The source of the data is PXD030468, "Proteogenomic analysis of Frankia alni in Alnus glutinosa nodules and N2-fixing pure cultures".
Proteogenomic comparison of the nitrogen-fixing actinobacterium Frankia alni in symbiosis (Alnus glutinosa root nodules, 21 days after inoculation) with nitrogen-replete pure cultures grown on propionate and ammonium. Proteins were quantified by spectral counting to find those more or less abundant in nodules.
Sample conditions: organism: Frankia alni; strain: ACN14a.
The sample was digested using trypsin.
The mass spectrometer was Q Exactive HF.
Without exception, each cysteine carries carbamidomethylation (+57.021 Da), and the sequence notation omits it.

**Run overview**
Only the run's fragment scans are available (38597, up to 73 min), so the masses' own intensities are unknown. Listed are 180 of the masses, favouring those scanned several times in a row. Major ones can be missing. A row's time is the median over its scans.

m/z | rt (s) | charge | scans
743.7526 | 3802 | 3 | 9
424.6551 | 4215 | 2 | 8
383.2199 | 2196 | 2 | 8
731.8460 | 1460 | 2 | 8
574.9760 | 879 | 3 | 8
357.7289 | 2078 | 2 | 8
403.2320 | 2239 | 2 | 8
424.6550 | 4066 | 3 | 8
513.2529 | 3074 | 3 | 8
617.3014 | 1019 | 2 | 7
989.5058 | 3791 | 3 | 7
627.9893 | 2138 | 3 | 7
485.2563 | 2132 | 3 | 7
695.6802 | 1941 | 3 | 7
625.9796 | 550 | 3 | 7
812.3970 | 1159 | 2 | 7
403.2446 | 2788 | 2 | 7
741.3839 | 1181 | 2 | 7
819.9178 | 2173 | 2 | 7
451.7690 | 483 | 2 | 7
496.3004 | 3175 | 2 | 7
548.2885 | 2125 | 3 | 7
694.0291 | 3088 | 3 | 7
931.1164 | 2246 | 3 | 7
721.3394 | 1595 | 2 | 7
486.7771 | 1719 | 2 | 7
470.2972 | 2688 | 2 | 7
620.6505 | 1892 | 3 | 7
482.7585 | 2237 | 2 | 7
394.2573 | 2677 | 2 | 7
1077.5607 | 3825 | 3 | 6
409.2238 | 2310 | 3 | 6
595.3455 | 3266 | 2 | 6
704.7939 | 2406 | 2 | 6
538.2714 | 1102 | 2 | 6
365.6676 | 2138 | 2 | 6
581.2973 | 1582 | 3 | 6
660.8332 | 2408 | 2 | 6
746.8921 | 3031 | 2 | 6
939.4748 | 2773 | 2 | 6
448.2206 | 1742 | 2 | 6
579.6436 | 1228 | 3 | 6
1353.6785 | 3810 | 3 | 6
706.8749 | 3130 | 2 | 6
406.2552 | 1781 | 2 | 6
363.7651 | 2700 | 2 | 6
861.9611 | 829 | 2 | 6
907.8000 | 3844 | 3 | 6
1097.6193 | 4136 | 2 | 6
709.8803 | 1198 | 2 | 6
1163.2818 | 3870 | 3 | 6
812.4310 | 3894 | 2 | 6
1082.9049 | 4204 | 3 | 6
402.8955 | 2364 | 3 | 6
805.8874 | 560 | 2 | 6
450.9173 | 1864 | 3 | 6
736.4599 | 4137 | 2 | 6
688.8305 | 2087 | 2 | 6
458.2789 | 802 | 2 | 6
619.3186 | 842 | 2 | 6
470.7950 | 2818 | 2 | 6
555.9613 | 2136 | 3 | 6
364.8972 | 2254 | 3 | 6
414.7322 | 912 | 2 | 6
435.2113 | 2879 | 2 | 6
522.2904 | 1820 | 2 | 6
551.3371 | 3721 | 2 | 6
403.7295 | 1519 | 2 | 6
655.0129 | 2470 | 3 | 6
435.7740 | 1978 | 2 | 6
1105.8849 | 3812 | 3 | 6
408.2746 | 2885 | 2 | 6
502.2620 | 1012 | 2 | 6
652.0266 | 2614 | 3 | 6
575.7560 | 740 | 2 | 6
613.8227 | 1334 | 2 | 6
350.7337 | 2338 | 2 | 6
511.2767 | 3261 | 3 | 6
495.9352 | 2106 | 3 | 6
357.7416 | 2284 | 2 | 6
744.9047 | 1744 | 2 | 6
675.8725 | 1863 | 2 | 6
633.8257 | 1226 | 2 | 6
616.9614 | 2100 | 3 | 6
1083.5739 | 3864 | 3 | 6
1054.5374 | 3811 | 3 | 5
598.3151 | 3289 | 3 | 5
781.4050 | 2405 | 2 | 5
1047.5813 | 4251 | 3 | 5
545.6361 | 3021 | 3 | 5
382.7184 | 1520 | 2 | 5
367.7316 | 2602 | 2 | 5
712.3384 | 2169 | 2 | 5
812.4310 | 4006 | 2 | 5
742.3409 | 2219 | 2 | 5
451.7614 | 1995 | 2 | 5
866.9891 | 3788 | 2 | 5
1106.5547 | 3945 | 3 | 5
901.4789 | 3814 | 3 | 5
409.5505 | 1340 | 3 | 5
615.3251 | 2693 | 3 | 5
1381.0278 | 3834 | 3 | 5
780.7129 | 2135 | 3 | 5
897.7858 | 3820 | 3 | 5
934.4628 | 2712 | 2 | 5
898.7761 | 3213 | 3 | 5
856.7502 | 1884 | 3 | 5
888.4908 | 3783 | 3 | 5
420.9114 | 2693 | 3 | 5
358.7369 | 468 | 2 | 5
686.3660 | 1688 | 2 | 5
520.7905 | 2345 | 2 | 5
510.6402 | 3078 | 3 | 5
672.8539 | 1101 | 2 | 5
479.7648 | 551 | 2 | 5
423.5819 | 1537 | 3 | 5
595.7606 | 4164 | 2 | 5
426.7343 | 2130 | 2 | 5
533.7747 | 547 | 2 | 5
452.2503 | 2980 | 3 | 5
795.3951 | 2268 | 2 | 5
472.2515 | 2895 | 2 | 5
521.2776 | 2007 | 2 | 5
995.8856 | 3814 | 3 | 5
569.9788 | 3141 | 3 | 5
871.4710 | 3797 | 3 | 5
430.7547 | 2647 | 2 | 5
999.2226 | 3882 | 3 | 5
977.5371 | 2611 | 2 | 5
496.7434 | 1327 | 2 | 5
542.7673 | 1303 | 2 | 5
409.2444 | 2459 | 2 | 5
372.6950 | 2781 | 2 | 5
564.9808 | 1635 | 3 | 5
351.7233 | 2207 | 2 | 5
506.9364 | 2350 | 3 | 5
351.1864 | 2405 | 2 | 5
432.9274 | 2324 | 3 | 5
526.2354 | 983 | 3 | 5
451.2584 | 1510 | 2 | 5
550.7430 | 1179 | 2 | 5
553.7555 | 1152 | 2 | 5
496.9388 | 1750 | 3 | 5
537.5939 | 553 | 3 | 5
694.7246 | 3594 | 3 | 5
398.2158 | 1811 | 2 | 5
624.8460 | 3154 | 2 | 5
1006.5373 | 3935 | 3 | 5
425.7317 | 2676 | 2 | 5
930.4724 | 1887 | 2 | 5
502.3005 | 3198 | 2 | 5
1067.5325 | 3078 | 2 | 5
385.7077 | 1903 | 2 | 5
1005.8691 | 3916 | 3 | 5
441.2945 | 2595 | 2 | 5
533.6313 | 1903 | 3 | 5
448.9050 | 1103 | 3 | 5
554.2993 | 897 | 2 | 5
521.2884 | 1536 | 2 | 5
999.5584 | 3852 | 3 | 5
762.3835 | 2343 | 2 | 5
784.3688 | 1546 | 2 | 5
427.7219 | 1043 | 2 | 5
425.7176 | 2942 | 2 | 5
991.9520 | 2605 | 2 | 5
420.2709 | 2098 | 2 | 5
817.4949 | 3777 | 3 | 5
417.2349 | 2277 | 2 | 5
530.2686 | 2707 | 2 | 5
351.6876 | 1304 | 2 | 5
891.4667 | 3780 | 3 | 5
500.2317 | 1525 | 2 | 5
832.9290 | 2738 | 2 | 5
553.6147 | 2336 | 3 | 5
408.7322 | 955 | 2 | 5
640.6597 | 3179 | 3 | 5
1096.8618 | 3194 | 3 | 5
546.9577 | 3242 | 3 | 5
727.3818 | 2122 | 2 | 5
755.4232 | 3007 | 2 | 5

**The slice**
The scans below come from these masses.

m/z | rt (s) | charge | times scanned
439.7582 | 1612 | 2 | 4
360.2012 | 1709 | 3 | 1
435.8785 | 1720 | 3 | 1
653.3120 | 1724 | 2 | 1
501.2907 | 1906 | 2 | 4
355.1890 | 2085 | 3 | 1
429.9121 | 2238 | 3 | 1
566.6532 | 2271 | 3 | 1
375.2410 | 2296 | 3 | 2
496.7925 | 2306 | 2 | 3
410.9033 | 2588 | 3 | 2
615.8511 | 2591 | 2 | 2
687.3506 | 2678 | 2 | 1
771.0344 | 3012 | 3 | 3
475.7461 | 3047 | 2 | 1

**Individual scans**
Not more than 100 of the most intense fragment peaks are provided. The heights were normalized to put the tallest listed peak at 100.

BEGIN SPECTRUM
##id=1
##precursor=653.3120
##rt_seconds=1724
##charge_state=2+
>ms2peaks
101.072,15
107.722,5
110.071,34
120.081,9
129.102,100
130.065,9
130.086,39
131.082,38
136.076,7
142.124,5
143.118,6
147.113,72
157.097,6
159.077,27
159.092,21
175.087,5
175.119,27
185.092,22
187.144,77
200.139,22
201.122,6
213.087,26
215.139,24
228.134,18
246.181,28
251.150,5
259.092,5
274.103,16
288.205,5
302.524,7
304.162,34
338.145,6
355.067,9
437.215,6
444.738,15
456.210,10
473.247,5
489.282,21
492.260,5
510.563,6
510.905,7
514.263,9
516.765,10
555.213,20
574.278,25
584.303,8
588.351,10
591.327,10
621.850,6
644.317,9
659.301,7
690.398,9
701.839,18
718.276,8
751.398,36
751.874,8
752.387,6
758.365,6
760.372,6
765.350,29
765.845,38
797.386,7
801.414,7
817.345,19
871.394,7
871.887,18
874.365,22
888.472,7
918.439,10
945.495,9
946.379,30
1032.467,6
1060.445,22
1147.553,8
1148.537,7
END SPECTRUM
Suggested sequence: SADSGHYVGWVK
Probability correct: 99%
Annotation: y1 (147.113), y2 (246.181), y4 (489.282), y5 (588.351), y7 (888.472), y7^2+ (444.738), y8 (945.495), y8^2+ (473.247), y9^2+ (516.765), y10 (1147.553), y10^2+ (574.278), b2 (159.077), b3 (274.103), b6 (555.213), b7 (718.276), b8 (817.345), b9 (874.365), b10 (1060.445), y1-H2O (129.102), y1-NH3 (130.086), a2 (131.082), immonium H (110.071), immonium Y (136.076), immonium W (159.092)

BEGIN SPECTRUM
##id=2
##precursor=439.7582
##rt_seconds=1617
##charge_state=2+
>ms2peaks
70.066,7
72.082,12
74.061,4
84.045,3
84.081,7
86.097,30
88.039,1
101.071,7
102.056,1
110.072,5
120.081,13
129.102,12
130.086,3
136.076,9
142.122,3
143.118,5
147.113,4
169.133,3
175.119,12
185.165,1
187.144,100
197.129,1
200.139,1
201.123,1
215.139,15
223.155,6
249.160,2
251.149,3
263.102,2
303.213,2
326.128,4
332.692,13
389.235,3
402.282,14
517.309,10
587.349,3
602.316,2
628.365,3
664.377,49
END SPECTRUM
Suggested sequence: TIFDVKR
Probability correct: 99%
Annotation: y1 (175.119), y2 (303.213), y3 (402.282), y4 (517.309), y5 (664.377), y5^2+ (332.692), y6^2+ (389.235), b2 (215.139), b2-H2O (197.129), a1 (74.061), a2 (187.144), int. FD (263.102), immonium V (72.082), immonium K-NH3 (84.081), immonium L/I (86.097), immonium D (88.039), immonium F (120.081)

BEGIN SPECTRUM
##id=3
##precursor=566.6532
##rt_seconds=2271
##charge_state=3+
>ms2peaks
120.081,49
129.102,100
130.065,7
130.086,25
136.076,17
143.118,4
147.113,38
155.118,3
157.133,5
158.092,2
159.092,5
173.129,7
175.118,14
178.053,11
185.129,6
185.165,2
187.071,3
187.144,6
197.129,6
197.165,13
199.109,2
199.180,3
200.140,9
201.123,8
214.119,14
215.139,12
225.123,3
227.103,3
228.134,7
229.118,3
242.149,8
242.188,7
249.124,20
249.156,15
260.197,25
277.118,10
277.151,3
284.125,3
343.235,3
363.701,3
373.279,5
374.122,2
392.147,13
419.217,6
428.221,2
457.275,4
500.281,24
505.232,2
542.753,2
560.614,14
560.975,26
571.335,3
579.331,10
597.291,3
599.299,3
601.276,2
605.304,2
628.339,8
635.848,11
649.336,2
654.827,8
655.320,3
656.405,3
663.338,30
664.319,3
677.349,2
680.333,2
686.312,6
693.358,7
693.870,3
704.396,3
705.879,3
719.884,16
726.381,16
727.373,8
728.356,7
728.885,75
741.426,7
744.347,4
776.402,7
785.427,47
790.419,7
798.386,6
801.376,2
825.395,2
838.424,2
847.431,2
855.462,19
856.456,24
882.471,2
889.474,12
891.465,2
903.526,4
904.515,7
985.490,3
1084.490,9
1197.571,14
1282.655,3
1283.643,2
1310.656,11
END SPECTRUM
Suggested sequence: KIADELDRTPGEILK
Probability correct: 99%
Annotation: y1 (147.113), y2 (260.197), y3 (373.279), y3^2+ (187.144), y6 (656.405), y8^2+ (457.275), y10^2+ (571.335), y11^2+ (635.848), y12^2+ (693.358), y13^2+ (728.885), y14^2+ (785.427), b2 (242.188), b12^2+ (663.338), b13^2+ (719.884), y1-H2O (129.102), y1-NH3 (130.086), b12-NH3^2+ (654.827), prec-NH3^3+ (560.975), int. PGE (284.125)

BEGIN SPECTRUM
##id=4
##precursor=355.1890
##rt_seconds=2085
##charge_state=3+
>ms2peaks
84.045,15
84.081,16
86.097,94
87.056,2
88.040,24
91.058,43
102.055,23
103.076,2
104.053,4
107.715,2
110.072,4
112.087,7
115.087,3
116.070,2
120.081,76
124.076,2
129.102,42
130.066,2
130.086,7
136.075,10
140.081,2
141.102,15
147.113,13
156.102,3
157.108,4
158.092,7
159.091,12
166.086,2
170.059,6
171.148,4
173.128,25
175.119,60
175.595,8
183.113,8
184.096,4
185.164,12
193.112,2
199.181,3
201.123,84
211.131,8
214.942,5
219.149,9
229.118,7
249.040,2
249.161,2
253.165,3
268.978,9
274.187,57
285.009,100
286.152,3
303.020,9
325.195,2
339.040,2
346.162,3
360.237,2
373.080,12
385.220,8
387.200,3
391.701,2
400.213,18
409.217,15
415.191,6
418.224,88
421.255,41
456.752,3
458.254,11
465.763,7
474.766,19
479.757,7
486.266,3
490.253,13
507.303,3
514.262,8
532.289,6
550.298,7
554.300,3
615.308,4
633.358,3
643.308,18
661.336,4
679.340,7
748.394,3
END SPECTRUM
Suggested sequence: unassigned

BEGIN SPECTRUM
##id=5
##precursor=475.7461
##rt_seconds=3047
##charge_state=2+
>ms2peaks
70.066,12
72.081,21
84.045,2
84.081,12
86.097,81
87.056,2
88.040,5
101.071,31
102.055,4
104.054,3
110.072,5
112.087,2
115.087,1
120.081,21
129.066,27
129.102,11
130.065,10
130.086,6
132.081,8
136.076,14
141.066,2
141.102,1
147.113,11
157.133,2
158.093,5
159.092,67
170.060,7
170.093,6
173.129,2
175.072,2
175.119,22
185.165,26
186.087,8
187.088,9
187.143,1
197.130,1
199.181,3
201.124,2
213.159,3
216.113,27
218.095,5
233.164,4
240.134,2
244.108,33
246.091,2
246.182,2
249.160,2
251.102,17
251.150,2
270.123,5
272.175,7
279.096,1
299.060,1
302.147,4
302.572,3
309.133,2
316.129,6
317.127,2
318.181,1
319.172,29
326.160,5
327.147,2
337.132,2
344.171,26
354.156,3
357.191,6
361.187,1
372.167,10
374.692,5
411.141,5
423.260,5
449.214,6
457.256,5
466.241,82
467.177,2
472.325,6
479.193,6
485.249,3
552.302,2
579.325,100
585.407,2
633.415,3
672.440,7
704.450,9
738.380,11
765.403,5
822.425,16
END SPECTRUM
Suggested sequence: GAGWLFGSR
Probability correct: 99%
Annotation: y1 (175.119), y3 (319.172), y4 (466.241), y5 (579.325), y6 (765.403), y7 (822.425), b2 (129.066), b3 (186.087), b4 (372.167), b5 (485.249), y3-NH3 (302.147), y4-NH3 (449.214), y6-NH3^2+ (374.692), b4-H2O (354.156), a2 (101.071), a3 (158.093), a4 (344.171), a5 (457.256), int. GW-CO (216.113), int. GW (244.108), int. LFG (318.181), int. GWL (357.191), immonium L/I (86.097), immonium R-NH3 (112.087), immonium F (120.081), immonium W (159.092)

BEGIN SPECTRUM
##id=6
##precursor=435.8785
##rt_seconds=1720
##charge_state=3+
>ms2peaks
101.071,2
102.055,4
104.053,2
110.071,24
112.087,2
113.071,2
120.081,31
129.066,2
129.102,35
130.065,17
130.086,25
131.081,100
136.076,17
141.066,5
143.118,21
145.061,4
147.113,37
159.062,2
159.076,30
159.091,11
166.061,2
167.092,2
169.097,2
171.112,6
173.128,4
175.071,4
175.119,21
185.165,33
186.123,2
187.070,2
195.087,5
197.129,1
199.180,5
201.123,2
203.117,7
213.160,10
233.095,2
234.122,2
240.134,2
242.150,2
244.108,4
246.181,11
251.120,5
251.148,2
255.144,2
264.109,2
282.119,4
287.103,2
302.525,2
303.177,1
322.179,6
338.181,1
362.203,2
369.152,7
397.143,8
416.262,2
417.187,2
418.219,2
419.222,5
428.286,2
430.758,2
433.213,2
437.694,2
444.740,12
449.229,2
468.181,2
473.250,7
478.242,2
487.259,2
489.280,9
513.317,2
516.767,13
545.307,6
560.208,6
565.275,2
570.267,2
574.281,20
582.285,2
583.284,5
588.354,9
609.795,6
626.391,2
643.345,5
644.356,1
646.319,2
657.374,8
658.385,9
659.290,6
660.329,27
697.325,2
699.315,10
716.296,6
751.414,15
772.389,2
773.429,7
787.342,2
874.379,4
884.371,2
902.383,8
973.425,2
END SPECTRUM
The same neutral mass as scan 1, at another charge and at about the same time. The peaks in common include scan 1's y1, y2, y4, y5, y7^2+, y8^2+, y9^2+ and y10^2+.
Suggested sequence: SADSGHYVGWVK
Probability correct: 99%
Annotation: y1 (147.113), y2 (246.181), y4 (489.280), y5 (588.354), y6 (751.414), y7^2+ (444.740), y8^2+ (473.250), y9^2+ (516.767), y10^2+ (574.281), y11^2+ (609.795), b2 (159.076), b9 (874.379), b9^2+ (437.694), y1-H2O (129.102), y1-NH3 (130.086), y10-H2O^2+ (565.275), b2-H2O (141.066), a2 (131.081), int. SG (145.061), int. GH-CO (167.092), int. AD (187.070), int. GH (195.087), int. GW (244.108), int. SGH-H2O (264.109), int. SGH (282.119), immonium H (110.071), immonium Y (136.076), immonium W (159.091)

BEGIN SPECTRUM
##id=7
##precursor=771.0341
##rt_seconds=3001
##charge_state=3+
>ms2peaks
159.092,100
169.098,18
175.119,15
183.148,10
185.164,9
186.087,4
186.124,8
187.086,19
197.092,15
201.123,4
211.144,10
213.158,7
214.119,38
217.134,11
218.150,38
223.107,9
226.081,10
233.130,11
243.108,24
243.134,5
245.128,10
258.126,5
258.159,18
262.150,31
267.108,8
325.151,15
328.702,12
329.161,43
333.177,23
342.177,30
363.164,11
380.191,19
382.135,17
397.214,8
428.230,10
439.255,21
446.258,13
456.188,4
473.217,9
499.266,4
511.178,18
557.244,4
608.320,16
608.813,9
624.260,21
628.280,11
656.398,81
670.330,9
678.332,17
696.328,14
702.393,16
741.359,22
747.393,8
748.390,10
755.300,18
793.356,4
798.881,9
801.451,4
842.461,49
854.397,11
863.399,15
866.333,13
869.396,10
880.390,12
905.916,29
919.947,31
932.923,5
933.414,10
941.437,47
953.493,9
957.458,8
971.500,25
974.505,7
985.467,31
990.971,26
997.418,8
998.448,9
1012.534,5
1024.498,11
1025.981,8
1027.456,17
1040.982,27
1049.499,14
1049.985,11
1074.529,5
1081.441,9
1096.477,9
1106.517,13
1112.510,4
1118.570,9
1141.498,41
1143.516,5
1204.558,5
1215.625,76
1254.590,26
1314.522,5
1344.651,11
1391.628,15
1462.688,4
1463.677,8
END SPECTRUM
Suggested sequence: AAWVAGQYAHINFSDQNNFR selected as M+2
Probability correct: 99%
Annotation: y1 (175.119), y5 (678.332), y6 (793.356), y7 (880.390), y8 (1027.456), y9 (1141.498), y10 (1254.590), y11 (1391.628), y11^2+ (696.328), y12 (1462.688), y15^2+ (905.916), y16^2+ (941.437), y17^2+ (990.971), b3 (329.161), b4 (428.230), b5 (499.266), y16-NH3^2+ (932.923), int. QYA (363.164), immonium W (159.092)

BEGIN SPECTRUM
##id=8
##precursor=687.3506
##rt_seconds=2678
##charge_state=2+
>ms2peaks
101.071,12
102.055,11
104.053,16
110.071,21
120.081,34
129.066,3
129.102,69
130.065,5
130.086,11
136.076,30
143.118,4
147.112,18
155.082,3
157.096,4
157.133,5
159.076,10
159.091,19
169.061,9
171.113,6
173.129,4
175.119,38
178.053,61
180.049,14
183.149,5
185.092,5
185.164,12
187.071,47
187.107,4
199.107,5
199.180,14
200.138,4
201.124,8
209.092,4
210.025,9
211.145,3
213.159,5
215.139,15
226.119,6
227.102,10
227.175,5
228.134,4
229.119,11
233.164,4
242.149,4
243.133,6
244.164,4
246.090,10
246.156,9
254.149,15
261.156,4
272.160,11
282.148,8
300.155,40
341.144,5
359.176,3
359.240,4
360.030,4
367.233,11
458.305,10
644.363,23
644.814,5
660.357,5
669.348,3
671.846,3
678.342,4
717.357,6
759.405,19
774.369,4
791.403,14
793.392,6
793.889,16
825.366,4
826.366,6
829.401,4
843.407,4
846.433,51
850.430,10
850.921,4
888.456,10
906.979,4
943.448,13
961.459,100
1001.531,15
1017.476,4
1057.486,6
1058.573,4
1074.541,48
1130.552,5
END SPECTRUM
Suggested sequence: EGIIDSDGEVLAR
Probability correct: 99%
Annotation: y1 (175.119), y2 (246.156), y3 (359.240), y4 (458.305), y7 (759.405), y8 (846.433), y9 (961.459), y10 (1074.541), b2 (187.071), b3 (300.155), y8-NH3 (829.401), y9-H2O (943.448), b2-H2O (169.061), b3-H2O (282.148), a1 (102.055), a2 (159.076), a3 (272.160), prec-H2O^2+ (678.342), int. GI-CO (143.118), int. GI (171.113), int. VL-CO (185.164), int. II-CO (199.180), int. ID-CO (201.124), int. VL (213.159), int. II (227.175), int. ID (229.119)

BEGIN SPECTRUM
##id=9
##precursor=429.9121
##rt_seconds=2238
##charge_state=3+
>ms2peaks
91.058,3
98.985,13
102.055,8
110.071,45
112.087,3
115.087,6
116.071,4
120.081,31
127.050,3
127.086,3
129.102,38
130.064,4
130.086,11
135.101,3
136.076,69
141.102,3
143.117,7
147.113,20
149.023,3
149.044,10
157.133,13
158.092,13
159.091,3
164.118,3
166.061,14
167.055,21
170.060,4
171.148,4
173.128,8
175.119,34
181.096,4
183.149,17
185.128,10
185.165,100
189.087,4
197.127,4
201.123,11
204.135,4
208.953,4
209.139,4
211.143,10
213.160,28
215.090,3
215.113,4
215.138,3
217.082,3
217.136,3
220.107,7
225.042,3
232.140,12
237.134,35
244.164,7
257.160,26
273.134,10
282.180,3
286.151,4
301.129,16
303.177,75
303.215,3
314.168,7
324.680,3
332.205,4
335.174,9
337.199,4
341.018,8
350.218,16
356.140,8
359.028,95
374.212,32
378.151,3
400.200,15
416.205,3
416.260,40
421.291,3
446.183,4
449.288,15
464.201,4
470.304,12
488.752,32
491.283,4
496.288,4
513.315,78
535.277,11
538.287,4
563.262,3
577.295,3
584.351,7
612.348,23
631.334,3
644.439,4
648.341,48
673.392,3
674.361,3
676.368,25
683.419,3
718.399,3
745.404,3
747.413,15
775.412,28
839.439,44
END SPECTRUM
Suggested sequence: VLVHYYPLAGR
Probability correct: 99%
Annotation: y1 (175.119), y2 (232.140), y3 (303.177), y4 (416.260), y5 (513.315), y5^2+ (257.160), y7 (839.439), y8^2+ (488.752), y9^2+ (538.287), b2 (213.160), b4 (449.288), b5 (612.348), b6 (775.412), y1-NH3 (158.092), y2-NH3 (215.113), y3-NH3 (286.151), y5-NH3 (496.288), a2 (185.165), a4 (421.291), a5 (584.351), a6 (747.413), int. LA-CO (157.133), int. PL-CO (183.149), int. LA (185.128), int. VH-CO (209.139), int. PL (211.143), int. VH (237.134), int. HY-CO (273.134), int. PLA (282.180), int. HY (301.129), int. LVH (350.218), int. VHY (400.200), int. VHYY (563.262), immonium H (110.071), immonium R-NH3 (112.087), immonium Y (136.076)

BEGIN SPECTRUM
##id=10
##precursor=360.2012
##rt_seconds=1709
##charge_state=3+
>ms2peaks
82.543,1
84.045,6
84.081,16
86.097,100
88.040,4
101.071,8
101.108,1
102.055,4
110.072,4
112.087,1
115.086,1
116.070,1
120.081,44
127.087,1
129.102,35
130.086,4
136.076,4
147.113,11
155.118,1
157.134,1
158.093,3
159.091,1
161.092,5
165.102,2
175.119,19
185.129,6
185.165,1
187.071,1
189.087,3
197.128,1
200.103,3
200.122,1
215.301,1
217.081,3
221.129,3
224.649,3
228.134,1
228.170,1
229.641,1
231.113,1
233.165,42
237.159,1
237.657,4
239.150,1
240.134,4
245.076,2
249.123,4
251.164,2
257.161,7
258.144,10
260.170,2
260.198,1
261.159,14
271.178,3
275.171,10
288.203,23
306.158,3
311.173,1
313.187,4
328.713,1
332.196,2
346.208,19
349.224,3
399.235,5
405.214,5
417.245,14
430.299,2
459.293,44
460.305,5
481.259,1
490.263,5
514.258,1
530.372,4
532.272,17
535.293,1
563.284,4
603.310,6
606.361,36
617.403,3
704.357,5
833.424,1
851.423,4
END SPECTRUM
Suggested sequence: VKFTADELR
Probability correct: 99%
Annotation: y1 (175.119), y2 (288.203), y3 (417.245), y4 (532.272), y5 (603.310), y6 (704.357), y7 (851.423), y8^2+ (490.263), b2 (228.170), y1-NH3 (158.093), y2-NH3 (271.178), y3-H2O (399.235), y3-H2O^2+ (200.122), y4-H2O (514.258), y8-H2O^2+ (481.259), b4-H2O^2+ (229.641), immonium E-H2O (84.045), immonium K-NH3 (84.081), immonium L/I (86.097), immonium D (88.040), immonium K (101.108), immonium E (102.055), immonium R-NH3 (112.087), immonium F (120.081)

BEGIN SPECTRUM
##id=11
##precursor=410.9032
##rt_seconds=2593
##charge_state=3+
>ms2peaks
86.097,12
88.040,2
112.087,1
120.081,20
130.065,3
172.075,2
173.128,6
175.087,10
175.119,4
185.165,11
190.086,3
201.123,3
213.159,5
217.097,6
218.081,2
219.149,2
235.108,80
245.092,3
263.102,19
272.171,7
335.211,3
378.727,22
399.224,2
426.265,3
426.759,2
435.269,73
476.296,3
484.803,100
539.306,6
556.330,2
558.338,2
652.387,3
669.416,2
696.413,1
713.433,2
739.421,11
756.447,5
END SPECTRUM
Suggested sequence: DFVLSIQRPR
Probability correct: 50%
Close rivals: DFVLSLQRPR (confidence 50%)
Annotation for the first candidate: y1 (175.119), y2 (272.171), y4 (556.330), y5 (669.416), y5^2+ (335.211), y6 (756.447), y6^2+ (378.727), y7^2+ (435.269), y8^2+ (484.803), y9^2+ (558.338), b2 (263.102), y4-NH3 (539.306), y5-NH3 (652.387), y6-NH3 (739.421), y7-H2O^2+ (426.265), y7-NH3^2+ (426.759), b2-H2O (245.092), a1 (88.040), a2 (235.108), int. LS-CO (173.128), int. VL-CO (185.165), int. LS (201.123), int. VL (213.159), immonium L/I (86.097), immonium R-NH3 (112.087), immonium F (120.081)

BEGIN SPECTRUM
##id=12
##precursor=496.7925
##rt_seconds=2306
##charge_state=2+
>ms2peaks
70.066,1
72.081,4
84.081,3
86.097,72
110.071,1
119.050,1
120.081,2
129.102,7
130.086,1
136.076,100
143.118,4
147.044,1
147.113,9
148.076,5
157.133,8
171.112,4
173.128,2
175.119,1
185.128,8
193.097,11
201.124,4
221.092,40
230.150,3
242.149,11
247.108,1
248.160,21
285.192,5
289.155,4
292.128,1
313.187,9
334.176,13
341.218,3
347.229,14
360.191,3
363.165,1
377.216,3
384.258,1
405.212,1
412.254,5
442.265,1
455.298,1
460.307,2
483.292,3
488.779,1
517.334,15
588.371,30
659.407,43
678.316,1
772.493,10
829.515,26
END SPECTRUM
Suggested sequence: YGLAAGIVTK
Probability correct: 99%
Annotation: y1 (147.113), y2 (248.160), y3 (347.229), y5 (517.334), y6 (588.371), y7 (659.407), y8 (772.493), y9 (829.515), b2 (221.092), b3 (334.176), b4 (405.212), y1-H2O (129.102), y1-NH3 (130.086), y2-H2O (230.150), a2 (193.097), a4 (377.216), int. GL-CO (143.118), int. LA-CO (157.133), int. GL (171.112), int. VT-CO (173.128), int. LA (185.128), int. VT (201.124), int. GLA (242.149), int. GLAA (313.187), int. AGIV (341.218), immonium V (72.081), immonium K-NH3 (84.081), immonium L/I (86.097), immonium Y (136.076)

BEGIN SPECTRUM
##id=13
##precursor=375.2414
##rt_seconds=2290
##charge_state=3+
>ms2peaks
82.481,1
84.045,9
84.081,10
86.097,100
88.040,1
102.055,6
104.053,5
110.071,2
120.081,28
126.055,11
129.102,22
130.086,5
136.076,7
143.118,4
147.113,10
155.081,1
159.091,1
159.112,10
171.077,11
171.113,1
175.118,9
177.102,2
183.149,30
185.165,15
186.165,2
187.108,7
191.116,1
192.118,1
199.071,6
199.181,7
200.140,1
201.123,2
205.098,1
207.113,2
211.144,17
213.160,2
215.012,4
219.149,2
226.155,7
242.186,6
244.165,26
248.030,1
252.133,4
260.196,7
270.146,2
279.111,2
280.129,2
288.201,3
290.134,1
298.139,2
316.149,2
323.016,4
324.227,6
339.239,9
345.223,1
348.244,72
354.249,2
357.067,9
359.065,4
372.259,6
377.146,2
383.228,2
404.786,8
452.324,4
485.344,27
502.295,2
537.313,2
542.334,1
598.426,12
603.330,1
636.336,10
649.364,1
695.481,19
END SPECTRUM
Suggested sequence: ESVIPILKPK
Probability correct: 99%
Annotation: y1 (147.113), y2 (244.165), y3 (372.259), y4 (485.344), y5 (598.426), y6 (695.481), y6^2+ (348.244), y7^2+ (404.786), b3 (316.149), y1-H2O (129.102), y1-NH3 (130.086), y2-H2O (226.155), y3-H2O (354.249), b2-H2O (199.071), b3-H2O (298.139), a1 (102.055), int. SV-CO (159.112), int. IP-CO (183.149), int. VI-CO (185.165), int. SV (187.108), int. IP (211.144), int. VI (213.160), int. LK (242.186), int. IPI (324.227), int. LKP (339.239), int. PILK (452.324), immonium E-H2O (84.045), immonium K-NH3 (84.081), immonium L/I (86.097)

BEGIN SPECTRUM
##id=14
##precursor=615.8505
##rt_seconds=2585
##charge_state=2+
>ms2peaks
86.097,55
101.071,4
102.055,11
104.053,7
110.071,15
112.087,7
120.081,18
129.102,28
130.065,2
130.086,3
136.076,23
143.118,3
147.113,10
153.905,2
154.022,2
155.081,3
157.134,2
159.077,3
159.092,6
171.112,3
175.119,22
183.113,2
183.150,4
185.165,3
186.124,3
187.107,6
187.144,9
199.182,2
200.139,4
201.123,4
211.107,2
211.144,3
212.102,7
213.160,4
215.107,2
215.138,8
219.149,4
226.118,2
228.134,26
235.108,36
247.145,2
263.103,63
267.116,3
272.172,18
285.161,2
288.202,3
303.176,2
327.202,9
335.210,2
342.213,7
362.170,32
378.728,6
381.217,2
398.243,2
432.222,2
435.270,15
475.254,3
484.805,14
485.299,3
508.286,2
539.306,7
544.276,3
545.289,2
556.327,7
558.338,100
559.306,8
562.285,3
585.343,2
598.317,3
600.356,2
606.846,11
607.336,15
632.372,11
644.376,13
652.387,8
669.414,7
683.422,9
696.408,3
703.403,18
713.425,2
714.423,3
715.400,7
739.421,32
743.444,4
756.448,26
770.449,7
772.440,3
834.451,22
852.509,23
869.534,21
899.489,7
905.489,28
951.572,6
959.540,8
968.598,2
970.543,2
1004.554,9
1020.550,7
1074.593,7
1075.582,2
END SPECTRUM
Suggested sequence: DFVLSIQRPR
Probability correct: 50%
Close rivals: DFVLSLQRPR (confidence 50%)
Annotation for the first candidate: y1 (175.119), y2 (272.172), y4 (556.327), y5 (669.414), y5^2+ (335.210), y6 (756.448), y6^2+ (378.728), y7 (869.534), y7^2+ (435.270), y8 (968.598), y8^2+ (484.805), y9^2+ (558.338), b2 (263.103), b3 (362.170), b4 (475.254), b5 (562.285), b8 (959.540), y4-NH3 (539.306), y5-NH3 (652.387), y6-NH3 (739.421), y7-NH3 (852.509), y8-NH3 (951.572), b5-H2O (544.276), a2 (235.108), prec-H2O^2+ (606.846), prec-NH3^2+ (607.336), int. LS-H2O (183.113), int. VL-CO (185.165), int. LS (201.123), int. VL (213.160), int. FV-CO (219.149), int. FV (247.145), immonium L/I (86.097), immonium Q (101.071), immonium R-NH3 (112.087), immonium F (120.081)

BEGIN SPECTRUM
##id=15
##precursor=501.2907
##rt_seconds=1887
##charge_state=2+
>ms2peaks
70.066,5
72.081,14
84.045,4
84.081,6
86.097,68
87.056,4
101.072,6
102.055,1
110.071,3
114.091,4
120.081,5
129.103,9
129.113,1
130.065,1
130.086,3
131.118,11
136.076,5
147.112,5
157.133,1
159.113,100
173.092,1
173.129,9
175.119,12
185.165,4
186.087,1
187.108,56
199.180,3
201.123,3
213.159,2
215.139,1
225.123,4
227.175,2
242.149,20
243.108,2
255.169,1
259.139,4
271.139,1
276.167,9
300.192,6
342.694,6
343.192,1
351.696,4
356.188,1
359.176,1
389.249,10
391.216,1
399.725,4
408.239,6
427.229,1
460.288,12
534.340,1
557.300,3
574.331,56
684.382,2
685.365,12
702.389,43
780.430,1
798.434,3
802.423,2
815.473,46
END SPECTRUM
Suggested sequence: none found

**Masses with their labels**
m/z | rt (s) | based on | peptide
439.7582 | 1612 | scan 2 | TIFDVKR
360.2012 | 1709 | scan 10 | VKFTADELR
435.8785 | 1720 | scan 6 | SADSGHYVGWVK
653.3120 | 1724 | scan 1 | SADSGHYVGWVK
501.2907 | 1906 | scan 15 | unassigned
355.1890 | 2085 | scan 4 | unassigned
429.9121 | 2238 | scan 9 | VLVHYYPLAGR
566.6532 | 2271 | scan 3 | KIADELDRTPGEILK
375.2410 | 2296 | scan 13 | ESVIPILKPK
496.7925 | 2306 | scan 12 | YGLAAGIVTK
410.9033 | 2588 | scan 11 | DFVLSIQRPR (I or L uncertain)
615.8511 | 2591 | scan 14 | DFVLSIQRPR (I or L uncertain)
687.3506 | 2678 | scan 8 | EGIIDSDGEVLAR
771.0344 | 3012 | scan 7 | AAWVAGQYAHINFSDQNNFR selected as M+2
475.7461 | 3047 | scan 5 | GAGWLFGSR